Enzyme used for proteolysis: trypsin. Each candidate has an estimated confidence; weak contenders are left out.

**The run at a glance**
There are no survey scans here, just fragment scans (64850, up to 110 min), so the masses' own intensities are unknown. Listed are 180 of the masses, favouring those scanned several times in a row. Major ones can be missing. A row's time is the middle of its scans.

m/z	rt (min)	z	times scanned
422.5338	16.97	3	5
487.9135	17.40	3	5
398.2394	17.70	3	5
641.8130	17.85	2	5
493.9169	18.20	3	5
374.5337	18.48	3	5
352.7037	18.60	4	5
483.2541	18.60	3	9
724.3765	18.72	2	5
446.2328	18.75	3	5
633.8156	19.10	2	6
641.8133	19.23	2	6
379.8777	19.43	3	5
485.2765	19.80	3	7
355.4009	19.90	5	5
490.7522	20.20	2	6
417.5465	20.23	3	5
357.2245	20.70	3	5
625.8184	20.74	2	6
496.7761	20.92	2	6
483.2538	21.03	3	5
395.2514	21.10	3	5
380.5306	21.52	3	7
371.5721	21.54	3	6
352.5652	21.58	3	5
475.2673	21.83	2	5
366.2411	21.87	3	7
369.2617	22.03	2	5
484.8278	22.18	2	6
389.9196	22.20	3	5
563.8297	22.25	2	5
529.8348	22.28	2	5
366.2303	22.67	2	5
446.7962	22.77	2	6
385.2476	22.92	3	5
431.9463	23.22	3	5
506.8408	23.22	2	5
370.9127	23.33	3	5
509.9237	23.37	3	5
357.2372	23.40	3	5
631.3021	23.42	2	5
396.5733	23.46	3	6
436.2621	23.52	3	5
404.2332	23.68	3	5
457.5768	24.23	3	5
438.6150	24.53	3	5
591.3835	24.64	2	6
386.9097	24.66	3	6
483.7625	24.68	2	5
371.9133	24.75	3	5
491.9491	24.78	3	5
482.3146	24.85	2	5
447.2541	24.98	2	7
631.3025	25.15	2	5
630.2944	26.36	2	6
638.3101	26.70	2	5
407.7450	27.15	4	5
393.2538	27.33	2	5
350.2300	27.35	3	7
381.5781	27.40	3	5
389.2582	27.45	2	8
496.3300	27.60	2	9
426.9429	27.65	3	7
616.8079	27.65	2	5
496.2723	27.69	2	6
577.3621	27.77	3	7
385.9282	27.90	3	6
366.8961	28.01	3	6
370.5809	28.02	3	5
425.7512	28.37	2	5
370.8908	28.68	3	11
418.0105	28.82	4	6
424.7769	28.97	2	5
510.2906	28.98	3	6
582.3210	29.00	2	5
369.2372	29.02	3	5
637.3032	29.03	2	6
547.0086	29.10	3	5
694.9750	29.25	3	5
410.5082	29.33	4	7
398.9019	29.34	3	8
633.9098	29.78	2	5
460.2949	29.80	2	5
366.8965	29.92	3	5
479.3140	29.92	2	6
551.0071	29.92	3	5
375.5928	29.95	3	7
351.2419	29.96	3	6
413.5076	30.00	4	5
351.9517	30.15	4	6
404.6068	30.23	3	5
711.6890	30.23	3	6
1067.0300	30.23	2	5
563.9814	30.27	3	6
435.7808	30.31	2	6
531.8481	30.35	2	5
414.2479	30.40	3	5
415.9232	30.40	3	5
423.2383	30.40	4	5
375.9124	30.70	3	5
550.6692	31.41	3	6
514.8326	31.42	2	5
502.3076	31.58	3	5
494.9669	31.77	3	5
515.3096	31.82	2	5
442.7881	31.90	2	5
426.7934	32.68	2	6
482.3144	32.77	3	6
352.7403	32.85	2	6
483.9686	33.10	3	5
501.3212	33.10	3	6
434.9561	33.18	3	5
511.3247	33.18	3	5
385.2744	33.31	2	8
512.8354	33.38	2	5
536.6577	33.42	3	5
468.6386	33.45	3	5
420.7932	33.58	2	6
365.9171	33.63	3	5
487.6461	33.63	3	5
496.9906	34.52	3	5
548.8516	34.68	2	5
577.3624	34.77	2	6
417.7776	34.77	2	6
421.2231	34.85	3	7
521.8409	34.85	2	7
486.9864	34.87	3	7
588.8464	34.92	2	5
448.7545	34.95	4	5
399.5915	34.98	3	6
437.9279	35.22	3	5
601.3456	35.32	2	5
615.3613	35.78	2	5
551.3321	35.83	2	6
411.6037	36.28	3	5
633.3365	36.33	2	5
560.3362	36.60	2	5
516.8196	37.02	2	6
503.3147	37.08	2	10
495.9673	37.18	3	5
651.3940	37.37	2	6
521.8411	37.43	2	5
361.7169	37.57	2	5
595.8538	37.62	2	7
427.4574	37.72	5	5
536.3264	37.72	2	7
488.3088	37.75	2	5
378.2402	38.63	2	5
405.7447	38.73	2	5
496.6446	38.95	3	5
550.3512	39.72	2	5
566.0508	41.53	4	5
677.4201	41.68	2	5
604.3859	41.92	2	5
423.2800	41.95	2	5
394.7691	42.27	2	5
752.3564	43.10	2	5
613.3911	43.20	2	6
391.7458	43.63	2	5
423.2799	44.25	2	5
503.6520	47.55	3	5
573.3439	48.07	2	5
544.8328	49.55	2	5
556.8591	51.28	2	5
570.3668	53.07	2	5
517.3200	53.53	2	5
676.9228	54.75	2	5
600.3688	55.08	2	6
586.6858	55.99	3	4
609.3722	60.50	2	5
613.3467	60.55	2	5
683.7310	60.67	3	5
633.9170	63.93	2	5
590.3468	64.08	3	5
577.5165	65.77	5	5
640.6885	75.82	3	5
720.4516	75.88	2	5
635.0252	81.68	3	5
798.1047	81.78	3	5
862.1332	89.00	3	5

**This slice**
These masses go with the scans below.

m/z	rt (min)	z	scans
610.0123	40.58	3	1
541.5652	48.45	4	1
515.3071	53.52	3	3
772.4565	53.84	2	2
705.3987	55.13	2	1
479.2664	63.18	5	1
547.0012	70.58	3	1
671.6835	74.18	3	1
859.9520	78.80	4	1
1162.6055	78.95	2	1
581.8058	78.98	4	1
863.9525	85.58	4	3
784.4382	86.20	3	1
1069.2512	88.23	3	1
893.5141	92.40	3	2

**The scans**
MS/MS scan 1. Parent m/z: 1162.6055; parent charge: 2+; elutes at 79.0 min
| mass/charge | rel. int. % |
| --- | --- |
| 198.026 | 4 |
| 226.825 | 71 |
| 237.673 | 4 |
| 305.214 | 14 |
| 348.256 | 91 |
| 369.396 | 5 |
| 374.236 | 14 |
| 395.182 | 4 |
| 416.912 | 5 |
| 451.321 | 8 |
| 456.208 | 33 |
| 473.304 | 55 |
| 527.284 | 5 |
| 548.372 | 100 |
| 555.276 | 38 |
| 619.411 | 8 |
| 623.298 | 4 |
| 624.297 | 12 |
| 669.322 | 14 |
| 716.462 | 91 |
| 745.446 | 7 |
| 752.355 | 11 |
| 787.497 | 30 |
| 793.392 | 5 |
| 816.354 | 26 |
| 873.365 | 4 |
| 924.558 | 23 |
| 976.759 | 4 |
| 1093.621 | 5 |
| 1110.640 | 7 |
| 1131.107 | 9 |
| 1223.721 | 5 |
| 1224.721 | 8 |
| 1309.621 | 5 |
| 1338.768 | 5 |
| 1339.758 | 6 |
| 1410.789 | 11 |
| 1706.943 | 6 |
Peak labels: 451.321 = y1, 548.372 = y2, 619.411 = y3, 716.462 = y4, 787.497 = y5, 924.558 = y6, 1110.640 = y7, 1223.721 = y8, 456.208 = b1, 555.276 = b2, 669.322 = b3, 816.354 = b4, 1093.621 = y7-NH3, 752.355 = b4-CH4SO, 527.284 = a2, 395.182 = WHA internal, 305.214 = intact tag, 1224.721 = y8 M+1
Best candidate: [+304.2071]-C[+47.9847]VNM[+15.9949]VADLWHAPAPK[+304.2071]
Reliability: 90%
Alternative assignments: nothing close

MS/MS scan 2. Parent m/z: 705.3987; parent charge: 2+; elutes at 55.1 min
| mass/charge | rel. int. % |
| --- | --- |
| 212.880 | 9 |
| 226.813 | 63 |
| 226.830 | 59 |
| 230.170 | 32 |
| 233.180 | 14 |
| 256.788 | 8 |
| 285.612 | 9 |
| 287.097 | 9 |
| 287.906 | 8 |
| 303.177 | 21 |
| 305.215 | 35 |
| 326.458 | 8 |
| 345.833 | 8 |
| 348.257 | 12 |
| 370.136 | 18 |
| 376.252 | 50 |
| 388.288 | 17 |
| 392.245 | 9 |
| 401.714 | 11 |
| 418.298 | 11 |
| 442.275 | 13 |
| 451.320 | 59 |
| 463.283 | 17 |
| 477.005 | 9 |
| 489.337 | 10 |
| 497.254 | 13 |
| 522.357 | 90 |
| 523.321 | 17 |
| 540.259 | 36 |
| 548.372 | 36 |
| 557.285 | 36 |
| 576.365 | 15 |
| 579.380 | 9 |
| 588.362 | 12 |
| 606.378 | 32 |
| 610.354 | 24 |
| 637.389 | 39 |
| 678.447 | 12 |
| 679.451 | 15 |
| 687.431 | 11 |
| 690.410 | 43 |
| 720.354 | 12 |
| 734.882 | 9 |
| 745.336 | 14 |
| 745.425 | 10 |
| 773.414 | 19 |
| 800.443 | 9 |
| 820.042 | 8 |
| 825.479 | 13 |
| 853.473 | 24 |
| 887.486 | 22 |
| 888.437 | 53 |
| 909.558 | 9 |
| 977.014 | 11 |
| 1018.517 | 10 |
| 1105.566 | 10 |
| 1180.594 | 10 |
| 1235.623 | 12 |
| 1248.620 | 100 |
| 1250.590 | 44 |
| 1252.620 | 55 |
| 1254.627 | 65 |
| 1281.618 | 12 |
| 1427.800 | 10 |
Peak labels: 451.320 = y1, 522.357 = y2, 637.389 = y3, 800.443 = y4, 887.486 = y5, 376.252 = b1, 523.321 = b2, 610.354 = b3, 773.414 = b4, 888.437 = b5, 348.257 = a1, 745.425 = a4, 305.215 = intact tag
Best candidate: [+304.2071]-AFSYN[+0.9840]AK[+304.2071]
Reliability: 99%
Alternative assignments: nothing close

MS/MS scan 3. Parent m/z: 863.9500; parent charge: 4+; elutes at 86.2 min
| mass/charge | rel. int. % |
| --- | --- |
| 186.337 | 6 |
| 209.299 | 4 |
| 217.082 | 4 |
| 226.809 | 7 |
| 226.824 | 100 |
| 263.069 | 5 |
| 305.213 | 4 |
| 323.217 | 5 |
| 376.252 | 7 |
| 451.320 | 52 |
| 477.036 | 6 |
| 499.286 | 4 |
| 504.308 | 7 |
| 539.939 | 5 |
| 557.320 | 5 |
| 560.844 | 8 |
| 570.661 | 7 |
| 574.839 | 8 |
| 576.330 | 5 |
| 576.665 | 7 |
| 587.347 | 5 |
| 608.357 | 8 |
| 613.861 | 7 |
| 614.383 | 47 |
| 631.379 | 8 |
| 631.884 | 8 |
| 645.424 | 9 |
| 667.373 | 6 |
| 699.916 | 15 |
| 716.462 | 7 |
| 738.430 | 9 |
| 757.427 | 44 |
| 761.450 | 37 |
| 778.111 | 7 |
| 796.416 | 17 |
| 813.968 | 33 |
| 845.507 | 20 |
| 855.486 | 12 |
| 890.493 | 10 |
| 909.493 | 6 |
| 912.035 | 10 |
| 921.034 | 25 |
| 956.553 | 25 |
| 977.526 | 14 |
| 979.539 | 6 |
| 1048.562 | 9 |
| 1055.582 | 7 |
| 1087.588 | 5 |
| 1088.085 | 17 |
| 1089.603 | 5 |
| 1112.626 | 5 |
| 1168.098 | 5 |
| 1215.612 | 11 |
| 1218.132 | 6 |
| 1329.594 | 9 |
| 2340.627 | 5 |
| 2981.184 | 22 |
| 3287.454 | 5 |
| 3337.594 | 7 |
Peak labels: 451.320 = y1, 614.383 = y2, 761.450 = y3, 890.493 = y4, 977.526 = y5, 1048.562 = y6, 376.252 = b1, 504.308 = b3, 667.373 = b4, 796.416 = b5, 909.493 = b6, 699.916 = b8^2, 757.427 = b9^2, 813.968 = b10^2, 921.034 = b12^2, 956.553 = b13^2, 1087.588 = b15^2, 855.486 = b11-H2O^2, 912.035 = b12-H2O^2, 217.082 = SE internal, 263.069 = M[+15.9949]D internal, 305.213 = intact tag
Best candidate: [+304.2071]-AAGYELGK[+304.2071]DITLAM[+15.9949]DC[+57.0215]AASEFYK[+304.2071]
Reliability: 99%
Alternative assignments: nothing close

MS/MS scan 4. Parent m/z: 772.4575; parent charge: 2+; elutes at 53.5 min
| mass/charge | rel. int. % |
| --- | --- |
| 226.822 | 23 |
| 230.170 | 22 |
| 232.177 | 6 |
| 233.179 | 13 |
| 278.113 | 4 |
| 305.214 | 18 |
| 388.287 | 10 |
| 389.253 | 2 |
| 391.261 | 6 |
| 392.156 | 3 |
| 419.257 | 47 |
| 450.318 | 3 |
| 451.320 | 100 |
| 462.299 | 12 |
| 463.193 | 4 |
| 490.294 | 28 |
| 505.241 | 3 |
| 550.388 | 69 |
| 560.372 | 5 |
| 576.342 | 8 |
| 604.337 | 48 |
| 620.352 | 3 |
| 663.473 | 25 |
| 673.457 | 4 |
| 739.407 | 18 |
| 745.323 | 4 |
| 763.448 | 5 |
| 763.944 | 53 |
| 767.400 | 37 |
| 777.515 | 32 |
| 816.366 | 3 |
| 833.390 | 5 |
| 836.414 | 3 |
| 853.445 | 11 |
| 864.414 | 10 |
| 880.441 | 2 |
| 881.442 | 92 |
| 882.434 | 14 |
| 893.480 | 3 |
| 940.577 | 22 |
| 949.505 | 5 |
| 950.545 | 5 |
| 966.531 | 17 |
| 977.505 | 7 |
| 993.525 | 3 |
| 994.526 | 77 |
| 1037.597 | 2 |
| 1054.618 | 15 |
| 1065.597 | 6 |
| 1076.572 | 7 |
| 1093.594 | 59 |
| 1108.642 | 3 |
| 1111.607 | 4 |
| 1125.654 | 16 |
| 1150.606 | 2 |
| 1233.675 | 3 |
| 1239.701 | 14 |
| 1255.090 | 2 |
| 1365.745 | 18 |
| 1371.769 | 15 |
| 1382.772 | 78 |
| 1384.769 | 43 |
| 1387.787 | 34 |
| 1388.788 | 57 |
Peak labels: 451.320 = y1, 550.388 = y2, 663.473 = y3, 777.515 = y4, 940.577 = y5, 1054.618 = y6, 1125.654 = y7, 419.257 = b1, 490.294 = b2, 604.337 = b3, 767.400 = b4, 881.442 = b5, 994.526 = b6, 1093.594 = b7, 1037.597 = y6-NH3, 864.414 = b5-NH3, 977.505 = b6-NH3, 1076.572 = b7-NH3, 391.261 = a1, 462.299 = a2, 576.342 = a3, 739.407 = a4, 853.445 = a5, 966.531 = a6, 1065.597 = a7, 763.448 = parent-H2O^2, 763.944 = parent-NH3^2, 278.113 = NY internal, 392.156 = NYN internal, 463.193 = ANYN internal, 505.241 = NYNI internal, 305.214 = intact tag
Best candidate: [+304.2071]-NANYNIVK[+304.2071]
Reliability: 99%
Alternative assignments: nothing close

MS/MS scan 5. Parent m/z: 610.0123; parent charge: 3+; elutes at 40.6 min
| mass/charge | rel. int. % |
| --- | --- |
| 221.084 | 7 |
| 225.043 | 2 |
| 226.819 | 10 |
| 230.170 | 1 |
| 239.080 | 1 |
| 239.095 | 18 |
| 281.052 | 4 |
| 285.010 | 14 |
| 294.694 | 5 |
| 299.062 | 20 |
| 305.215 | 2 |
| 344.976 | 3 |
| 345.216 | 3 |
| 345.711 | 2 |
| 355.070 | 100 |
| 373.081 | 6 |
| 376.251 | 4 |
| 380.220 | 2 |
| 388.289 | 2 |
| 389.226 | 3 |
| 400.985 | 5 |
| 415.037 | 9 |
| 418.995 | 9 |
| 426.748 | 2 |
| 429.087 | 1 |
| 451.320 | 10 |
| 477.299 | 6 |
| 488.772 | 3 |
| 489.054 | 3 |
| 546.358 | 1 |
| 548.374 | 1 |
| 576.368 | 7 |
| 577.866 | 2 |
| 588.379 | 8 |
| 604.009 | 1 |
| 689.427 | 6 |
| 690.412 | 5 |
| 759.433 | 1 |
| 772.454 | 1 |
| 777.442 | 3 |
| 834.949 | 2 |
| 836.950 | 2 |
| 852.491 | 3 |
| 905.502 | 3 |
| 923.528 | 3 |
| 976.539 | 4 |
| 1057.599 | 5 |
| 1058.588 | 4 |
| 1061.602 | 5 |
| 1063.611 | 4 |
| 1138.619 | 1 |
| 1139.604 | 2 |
Peak labels: 451.320 = y1, 588.379 = y2, 294.694 = y2^2, 689.427 = y3, 345.216 = y3^2, 852.491 = y4, 426.748 = y4^2, 923.528 = y5, 1138.619 = y7, 376.251 = b1, 477.299 = b2, 576.368 = b3, 690.412 = b4, 777.442 = b5, 905.502 = b6, 976.539 = b7, 1139.604 = b8, 759.433 = b5-H2O, 548.374 = a3, 604.009 = parent-H2O^3, 305.215 = intact tag
Best candidate: [+304.2071]-ATVNSQAYTHK[+304.2071]
Reliability: 99%
Alternative assignments: nothing close

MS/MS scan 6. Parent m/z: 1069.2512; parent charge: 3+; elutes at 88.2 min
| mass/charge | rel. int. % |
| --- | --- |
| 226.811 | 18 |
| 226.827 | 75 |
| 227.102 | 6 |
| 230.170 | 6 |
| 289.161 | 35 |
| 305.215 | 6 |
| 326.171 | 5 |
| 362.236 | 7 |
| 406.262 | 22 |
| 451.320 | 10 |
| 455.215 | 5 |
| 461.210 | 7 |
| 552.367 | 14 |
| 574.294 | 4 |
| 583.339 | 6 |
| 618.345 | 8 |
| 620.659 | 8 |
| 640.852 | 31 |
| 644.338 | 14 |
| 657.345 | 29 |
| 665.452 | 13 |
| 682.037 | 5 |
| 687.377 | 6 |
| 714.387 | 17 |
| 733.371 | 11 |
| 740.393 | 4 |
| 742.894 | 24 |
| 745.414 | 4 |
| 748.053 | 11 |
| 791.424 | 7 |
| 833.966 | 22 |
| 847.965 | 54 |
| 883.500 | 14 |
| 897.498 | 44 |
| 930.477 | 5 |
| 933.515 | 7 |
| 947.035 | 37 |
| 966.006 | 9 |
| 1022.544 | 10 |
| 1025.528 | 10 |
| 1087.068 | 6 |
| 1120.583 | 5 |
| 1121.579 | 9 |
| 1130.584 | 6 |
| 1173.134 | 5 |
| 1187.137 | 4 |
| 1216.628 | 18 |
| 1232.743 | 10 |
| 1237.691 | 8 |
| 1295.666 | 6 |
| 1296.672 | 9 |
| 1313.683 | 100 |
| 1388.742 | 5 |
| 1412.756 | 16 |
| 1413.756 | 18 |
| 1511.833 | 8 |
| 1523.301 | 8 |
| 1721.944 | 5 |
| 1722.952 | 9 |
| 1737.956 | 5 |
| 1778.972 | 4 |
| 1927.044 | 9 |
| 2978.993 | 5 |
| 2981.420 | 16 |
Peak labels: 289.161 = y2, 461.210 = y4, 574.294 = y5, 687.377 = y6, 933.515 = y8, 1216.628 = y11, 1313.683 = y12, 657.345 = y12^2, 1412.756 = y13, 1511.833 = y14, 1721.944 = y16, 1778.972 = y17, 406.262 = b1, 618.345 = b3, 733.371 = b4, 583.339 = b5^2, 640.852 = b6^2, 714.387 = b7^2, 742.894 = b8^2, 791.424 = b9^2, 847.965 = b10^2, 897.498 = b11^2, 947.035 = b12^2, 1295.666 = y12-H2O, 305.215 = intact tag, 1296.672 = y12-H2O M+1, 1413.756 = y13 M+1, 1722.952 = y16 M+1
Best candidate: [+304.2071]-TPDDK[+304.2071]DFGPLVVPPGEVFLLGDNR
Reliability: 99%
Alternative assignments: nothing close

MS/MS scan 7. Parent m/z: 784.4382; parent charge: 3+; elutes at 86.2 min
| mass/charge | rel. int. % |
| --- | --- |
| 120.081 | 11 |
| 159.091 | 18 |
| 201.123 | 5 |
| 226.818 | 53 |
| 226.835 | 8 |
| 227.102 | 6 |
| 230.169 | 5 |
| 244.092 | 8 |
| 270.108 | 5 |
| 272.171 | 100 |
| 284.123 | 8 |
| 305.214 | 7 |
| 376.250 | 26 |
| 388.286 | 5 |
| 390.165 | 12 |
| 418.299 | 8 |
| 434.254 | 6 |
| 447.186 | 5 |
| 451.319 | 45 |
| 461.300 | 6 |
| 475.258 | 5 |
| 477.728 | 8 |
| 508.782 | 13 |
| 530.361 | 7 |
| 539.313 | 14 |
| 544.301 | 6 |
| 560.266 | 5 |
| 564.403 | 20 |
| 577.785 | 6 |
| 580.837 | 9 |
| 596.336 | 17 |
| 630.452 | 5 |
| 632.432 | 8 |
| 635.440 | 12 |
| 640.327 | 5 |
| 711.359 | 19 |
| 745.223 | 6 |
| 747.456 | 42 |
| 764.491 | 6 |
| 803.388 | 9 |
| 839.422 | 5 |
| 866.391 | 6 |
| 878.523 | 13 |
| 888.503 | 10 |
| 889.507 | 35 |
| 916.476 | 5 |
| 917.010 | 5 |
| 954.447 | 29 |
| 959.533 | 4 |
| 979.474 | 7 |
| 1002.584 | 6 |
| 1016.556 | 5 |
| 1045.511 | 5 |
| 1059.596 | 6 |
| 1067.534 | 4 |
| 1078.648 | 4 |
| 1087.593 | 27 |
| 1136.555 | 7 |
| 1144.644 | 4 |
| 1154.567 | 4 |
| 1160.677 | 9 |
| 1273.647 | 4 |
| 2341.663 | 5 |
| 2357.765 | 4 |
Peak labels: 451.319 = y1, 564.403 = y2, 635.440 = y3, 878.523 = y5, 1078.648 = y7, 418.299 = b1, 632.432 = b3, 747.456 = b4, 959.533 = b6, 1016.556 = b7, 1087.593 = b8, 1059.596 = a8, 244.092 = N[+0.9840]GA internal, 270.108 = PN[+0.9840]G internal, 159.091 = Imm-W, 305.214 = intact tag
Best candidate: [+304.2071]-ITLDPN[+0.9840]GAWSLNEAIK[+304.2071]
Reliability: 95%
Alternative assignments: nothing close

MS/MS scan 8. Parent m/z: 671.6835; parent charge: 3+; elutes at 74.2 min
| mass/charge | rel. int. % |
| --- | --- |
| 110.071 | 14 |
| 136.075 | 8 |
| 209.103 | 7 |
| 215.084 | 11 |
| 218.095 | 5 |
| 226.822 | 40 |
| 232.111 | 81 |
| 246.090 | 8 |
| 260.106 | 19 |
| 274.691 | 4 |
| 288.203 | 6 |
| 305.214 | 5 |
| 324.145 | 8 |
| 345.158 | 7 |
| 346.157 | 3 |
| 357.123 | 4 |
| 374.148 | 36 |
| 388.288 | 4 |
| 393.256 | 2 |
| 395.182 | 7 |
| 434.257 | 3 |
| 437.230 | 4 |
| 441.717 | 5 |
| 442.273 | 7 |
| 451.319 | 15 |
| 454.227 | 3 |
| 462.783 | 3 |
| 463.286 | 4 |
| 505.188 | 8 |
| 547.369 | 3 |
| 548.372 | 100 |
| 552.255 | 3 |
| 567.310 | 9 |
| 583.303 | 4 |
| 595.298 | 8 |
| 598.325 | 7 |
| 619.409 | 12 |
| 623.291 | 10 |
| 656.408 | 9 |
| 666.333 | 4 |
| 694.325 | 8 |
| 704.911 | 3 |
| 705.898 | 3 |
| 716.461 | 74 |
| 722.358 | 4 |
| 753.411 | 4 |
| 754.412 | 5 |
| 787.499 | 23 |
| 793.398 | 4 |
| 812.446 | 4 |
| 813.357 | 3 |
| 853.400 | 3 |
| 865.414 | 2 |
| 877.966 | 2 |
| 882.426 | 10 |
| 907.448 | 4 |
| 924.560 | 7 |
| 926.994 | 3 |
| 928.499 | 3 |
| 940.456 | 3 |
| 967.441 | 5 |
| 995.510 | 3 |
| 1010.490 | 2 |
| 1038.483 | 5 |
Against scan 1, the neutral mass is about 311.17 Da lighter. The peaks in common include that scan's y1, y2, y3, y4, y5 and y6. Moved by the same mass: that scan's b4 to 505.188.
Peak labels: 451.319 = y1, 548.372 = y2, 274.691 = y2^2, 619.409 = y3, 716.461 = y4, 787.499 = y5, 924.560 = y6, 462.783 = y6^2, 260.106 = b2, 374.148 = b3, 505.188 = b4, 357.123 = b3-NH3, 232.111 = a2, 346.157 = a3, 209.103 = HA internal, 218.095 = NM-CO internal, 246.090 = NM internal, 324.145 = WH internal, 345.158 = VNM internal, 395.182 = WHA internal, 437.230 = LWH internal, 552.255 = DLWH internal, 110.071 = Imm-H, 305.214 = intact tag, 463.286 = y6^2 M+1
Best candidate: C[+57.0215]VNMVADLWHAPAPK[+304.2071]
Reliability: 99%
Alternative assignments: nothing close

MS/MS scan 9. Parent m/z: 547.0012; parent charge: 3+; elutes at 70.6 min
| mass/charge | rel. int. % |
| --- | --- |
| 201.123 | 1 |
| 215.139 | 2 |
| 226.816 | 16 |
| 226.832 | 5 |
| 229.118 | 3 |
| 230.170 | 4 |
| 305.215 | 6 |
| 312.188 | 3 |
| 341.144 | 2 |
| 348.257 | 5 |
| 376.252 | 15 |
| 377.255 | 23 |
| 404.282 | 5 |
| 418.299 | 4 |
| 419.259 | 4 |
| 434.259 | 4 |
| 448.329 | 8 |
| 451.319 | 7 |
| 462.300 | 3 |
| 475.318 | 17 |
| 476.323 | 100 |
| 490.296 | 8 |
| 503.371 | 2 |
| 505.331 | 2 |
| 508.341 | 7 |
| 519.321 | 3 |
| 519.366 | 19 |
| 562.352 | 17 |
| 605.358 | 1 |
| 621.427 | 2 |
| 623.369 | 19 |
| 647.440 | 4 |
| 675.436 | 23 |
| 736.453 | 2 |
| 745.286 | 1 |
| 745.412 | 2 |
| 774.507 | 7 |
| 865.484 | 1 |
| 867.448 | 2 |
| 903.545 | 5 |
Peak labels: 451.319 = y1, 508.341 = y2, 623.369 = y3, 312.188 = y3^2, 736.453 = y4, 404.282 = b1, 505.331 = b2, 562.352 = b3, 675.436 = b4, 774.507 = b5, 903.545 = b6, 605.358 = y3-H2O, 647.440 = a4, 305.215 = intact tag
Best candidate: [+304.2071]-VTGIVELN[+0.9840]GK[+304.2071]
Reliability: 99%
Alternative assignments: nothing close

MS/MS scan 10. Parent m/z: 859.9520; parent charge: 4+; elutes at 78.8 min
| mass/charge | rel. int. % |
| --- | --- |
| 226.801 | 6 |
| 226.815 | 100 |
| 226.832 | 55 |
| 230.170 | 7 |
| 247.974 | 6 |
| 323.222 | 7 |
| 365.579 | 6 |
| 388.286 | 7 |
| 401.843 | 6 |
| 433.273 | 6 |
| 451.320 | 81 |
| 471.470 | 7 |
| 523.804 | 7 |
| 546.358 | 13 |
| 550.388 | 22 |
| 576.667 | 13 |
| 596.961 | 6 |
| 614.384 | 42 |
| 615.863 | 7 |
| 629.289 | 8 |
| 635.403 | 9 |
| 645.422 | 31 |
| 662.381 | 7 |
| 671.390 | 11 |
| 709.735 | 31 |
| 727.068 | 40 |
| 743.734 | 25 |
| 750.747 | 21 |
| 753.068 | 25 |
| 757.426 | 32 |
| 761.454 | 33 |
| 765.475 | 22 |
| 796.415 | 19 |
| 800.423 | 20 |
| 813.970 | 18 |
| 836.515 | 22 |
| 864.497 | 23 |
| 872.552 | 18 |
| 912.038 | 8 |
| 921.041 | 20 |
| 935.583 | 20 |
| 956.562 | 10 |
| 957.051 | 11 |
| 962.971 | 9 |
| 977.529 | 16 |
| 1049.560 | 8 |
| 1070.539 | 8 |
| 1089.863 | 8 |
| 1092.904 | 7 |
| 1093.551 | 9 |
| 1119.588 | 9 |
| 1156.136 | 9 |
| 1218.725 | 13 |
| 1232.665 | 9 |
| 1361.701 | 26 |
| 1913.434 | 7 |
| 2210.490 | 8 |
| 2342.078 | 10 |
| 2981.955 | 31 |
Against scan 3, the neutral mass is about 15.99 Da lighter. Recurring here: that scan's b9^2, b10^2, b12^2, b13^2, y1, y2, y3 and y5.
Peak labels: 451.320 = y1, 614.384 = y2, 761.454 = y3, 977.529 = y5, 1119.588 = y7, 796.415 = b5, 757.426 = b9^2, 813.970 = b10^2, 864.497 = b11^2, 921.041 = b12^2, 956.562 = b13^2, 912.038 = b12-H2O^2
Best candidate: [+304.2071]-AAGYELGK[+304.2071]DITLAMDC[+57.0215]AASEFYK[+304.2071]
Reliability: 99%
Alternative assignments: nothing close

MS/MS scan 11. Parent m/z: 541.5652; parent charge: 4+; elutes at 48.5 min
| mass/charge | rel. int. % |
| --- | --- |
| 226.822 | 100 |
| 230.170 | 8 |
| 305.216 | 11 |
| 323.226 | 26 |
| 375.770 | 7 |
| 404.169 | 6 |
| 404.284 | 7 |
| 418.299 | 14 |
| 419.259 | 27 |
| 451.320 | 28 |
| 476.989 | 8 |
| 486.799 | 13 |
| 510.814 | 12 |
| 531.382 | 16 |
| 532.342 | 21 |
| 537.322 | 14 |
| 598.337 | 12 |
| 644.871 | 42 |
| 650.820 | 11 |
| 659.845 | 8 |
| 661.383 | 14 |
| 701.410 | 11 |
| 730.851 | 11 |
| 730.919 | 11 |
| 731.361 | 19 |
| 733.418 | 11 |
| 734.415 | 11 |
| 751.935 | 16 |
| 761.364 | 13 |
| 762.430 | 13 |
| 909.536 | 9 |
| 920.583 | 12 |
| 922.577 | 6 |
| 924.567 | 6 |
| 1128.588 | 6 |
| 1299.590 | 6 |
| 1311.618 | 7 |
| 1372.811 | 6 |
Peak labels: 486.799 = y5^2, 537.322 = y6^2, 644.871 = y8^2, 701.410 = y9^2, 751.935 = y10^2, 419.259 = b1, 532.342 = b2, 661.383 = b3, 762.430 = b4, 305.216 = intact tag
Best candidate: [+304.2071]-NLETLSQTHK[+304.2071]VER
Reliability: 99%
Alternative assignments: nothing close

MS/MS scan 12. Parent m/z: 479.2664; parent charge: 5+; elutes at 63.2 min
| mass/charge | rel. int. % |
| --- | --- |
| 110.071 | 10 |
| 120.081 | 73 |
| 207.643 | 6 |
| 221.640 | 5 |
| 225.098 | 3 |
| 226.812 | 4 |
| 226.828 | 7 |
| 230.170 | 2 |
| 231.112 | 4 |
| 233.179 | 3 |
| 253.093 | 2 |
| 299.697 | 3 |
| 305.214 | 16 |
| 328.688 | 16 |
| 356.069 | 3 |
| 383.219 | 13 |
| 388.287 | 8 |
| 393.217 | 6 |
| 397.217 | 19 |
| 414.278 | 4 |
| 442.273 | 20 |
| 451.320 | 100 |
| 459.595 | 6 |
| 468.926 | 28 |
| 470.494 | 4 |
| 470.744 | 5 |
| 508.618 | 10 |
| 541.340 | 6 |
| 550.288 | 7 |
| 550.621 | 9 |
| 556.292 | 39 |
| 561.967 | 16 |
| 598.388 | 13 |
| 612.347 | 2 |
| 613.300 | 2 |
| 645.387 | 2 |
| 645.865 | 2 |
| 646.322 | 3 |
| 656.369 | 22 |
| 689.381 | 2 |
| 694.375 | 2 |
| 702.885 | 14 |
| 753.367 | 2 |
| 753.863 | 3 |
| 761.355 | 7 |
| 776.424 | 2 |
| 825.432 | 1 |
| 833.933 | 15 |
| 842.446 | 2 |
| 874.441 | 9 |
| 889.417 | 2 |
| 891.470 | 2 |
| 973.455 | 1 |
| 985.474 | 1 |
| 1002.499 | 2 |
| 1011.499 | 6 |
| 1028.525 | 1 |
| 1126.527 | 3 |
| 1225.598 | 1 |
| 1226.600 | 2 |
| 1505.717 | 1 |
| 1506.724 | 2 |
Peak labels: 451.320 = y1, 598.388 = y2, 299.697 = y2^2, 442.273 = b1, 221.640 = b1^2, 541.340 = b2, 656.369 = b3, 328.688 = b3^2, 397.217 = b4^2, 393.217 = b7^3, 645.865 = b8^2, 702.885 = b9^2, 468.926 = b9^3, 776.424 = b10^2, 833.933 = b11^2, 556.292 = b11^3, 694.375 = b9-NH3^2, 414.278 = a1, 225.098 = DH-CO internal, 253.093 = DH internal, 110.071 = Imm-H, 120.081 = Imm-F, 305.214 = intact tag
Best candidate: [+304.2071]-HVDHLDRLNFDQFK[+304.2071]
Reliability: 99%
Alternative assignments: nothing close

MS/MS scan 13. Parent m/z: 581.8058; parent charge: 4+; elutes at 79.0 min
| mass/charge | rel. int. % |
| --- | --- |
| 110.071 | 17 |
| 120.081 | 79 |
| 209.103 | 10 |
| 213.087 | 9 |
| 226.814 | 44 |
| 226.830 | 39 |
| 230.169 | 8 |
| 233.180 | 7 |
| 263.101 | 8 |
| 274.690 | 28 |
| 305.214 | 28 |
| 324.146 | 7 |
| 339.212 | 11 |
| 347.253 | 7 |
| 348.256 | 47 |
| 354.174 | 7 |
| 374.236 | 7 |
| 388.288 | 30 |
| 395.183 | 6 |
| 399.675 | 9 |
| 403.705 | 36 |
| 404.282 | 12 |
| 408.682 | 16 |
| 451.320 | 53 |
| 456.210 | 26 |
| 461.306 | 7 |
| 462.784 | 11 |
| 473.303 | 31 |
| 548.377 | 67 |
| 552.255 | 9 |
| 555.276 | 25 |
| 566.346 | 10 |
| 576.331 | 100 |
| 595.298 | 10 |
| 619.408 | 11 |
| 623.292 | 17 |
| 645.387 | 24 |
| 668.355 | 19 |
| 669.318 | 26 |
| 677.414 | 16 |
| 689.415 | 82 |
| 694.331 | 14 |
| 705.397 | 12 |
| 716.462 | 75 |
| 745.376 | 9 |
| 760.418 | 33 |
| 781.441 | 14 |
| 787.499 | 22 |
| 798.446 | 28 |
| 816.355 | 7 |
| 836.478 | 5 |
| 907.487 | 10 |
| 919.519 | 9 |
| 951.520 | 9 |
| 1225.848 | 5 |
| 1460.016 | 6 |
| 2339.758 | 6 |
Same neutral mass as scan 1, at another charge and at about the same time. Shared peaks include scan 1's b2, b3, b4, y1, y2, y3, y4 and y5.
Peak labels: 451.320 = y1, 548.377 = y2, 274.690 = y2^2, 619.408 = y3, 716.462 = y4, 787.499 = y5, 462.784 = y6^2, 705.397 = y10^2, 456.210 = b1, 555.276 = b2, 669.318 = b3, 816.355 = b4, 395.183 = WHA internal, 552.255 = DLWH internal, 110.071 = Imm-H, 305.214 = intact tag
Best candidate: [+304.2071]-C[+47.9847]VNM[+15.9949]VADLWHAPAPK[+304.2071]
Reliability: 90%
Alternative assignments: nothing close

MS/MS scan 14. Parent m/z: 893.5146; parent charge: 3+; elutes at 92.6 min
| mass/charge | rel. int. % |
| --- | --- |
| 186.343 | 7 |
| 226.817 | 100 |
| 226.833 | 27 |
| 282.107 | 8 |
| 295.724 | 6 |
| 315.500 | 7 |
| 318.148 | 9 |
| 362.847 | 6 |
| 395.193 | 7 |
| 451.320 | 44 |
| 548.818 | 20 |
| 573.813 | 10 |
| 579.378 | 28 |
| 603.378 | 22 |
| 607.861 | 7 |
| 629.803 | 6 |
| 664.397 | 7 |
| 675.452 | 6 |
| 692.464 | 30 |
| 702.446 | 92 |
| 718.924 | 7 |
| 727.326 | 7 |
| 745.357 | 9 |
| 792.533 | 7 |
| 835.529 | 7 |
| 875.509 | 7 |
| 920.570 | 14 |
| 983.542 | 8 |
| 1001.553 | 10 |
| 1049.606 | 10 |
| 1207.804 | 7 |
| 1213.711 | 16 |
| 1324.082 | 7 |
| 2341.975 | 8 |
Peak labels: 451.320 = y1, 579.378 = y2, 692.464 = y3, 920.570 = y5, 1049.606 = y6, 603.378 = b3, 702.446 = b4, 1001.553 = b7, 1213.711 = b9, 983.542 = b7-H2O, 318.148 = IGM[+15.9949] internal
Best candidate: [+304.2071]-GQLVPDSIVIGM[+15.9949]VEEVLQK[+304.2071]
Reliability: 99%
Alternative assignments: nothing close

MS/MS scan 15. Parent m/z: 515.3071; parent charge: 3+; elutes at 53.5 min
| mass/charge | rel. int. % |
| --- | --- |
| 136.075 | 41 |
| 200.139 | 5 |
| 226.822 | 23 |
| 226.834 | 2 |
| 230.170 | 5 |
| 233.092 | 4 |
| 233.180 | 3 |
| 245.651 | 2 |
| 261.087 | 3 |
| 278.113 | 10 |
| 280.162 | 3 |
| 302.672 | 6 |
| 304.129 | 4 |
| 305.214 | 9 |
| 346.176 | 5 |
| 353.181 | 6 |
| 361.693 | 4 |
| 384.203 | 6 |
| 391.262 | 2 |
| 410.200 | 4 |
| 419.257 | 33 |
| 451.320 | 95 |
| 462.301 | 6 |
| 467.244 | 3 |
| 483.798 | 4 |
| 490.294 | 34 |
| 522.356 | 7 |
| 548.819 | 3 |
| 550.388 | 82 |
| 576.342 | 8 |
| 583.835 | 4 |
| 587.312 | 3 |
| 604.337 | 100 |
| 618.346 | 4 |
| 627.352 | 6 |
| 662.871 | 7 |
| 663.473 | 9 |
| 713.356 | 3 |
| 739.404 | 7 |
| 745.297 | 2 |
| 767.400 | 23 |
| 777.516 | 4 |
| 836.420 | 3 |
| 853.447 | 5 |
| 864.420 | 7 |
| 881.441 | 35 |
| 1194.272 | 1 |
Same neutral mass as scan 4, at another charge and at about the same time. The peaks in common include scan 4's b2, b3, b4, b5, y1, y2, y3 and y4.
Peak labels: 451.320 = y1, 550.388 = y2, 663.473 = y3, 777.516 = y4, 419.257 = b1, 490.294 = b2, 604.337 = b3, 767.400 = b4, 881.441 = b5, 587.312 = b3-NH3, 864.420 = b5-NH3, 391.262 = a1, 462.301 = a2, 576.342 = a3, 739.404 = a4, 853.447 = a5, 278.113 = NY internal, 136.075 = Imm-Y, 305.214 = intact tag
Best candidate: [+304.2071]-NANYNIVK[+304.2071]
Reliability: 99%
Alternative assignments: nothing close

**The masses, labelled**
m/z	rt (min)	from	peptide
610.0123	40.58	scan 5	[+304.2071]-ATVNSQAYTHK[+304.2071]
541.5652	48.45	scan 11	[+304.2071]-NLETLSQTHK[+304.2071]VER
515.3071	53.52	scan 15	[+304.2071]-NANYNIVK[+304.2071]
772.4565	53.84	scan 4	[+304.2071]-NANYNIVK[+304.2071]
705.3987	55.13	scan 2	[+304.2071]-AFSYN[+0.9840]AK[+304.2071]
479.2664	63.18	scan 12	[+304.2071]-HVDHLDRLNFDQFK[+304.2071]
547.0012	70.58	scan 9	[+304.2071]-VTGIVELN[+0.9840]GK[+304.2071]
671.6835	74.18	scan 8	C[+57.0215]VNMVADLWHAPAPK[+304.2071]
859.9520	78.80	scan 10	[+304.2071]-AAGYELGK[+304.2071]DITLAMDC[+57.0215]AASEFYK[+304.2071]
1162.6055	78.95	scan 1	[+304.2071]-C[+47.9847]VNM[+15.9949]VADLWHAPAPK[+304.2071]
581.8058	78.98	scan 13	[+304.2071]-C[+47.9847]VNM[+15.9949]VADLWHAPAPK[+304.2071]
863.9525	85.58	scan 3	[+304.2071]-AAGYELGK[+304.2071]DITLAM[+15.9949]DC[+57.0215]AASEFYK[+304.2071]
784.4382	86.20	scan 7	[+304.2071]-ITLDPN[+0.9840]GAWSLNEAIK[+304.2071]
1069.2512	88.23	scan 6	[+304.2071]-TPDDK[+304.2071]DFGPLVVPPGEVFLLGDNR
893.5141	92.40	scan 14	[+304.2071]-GQLVPDSIVIGM[+15.9949]VEEVLQK[+304.2071]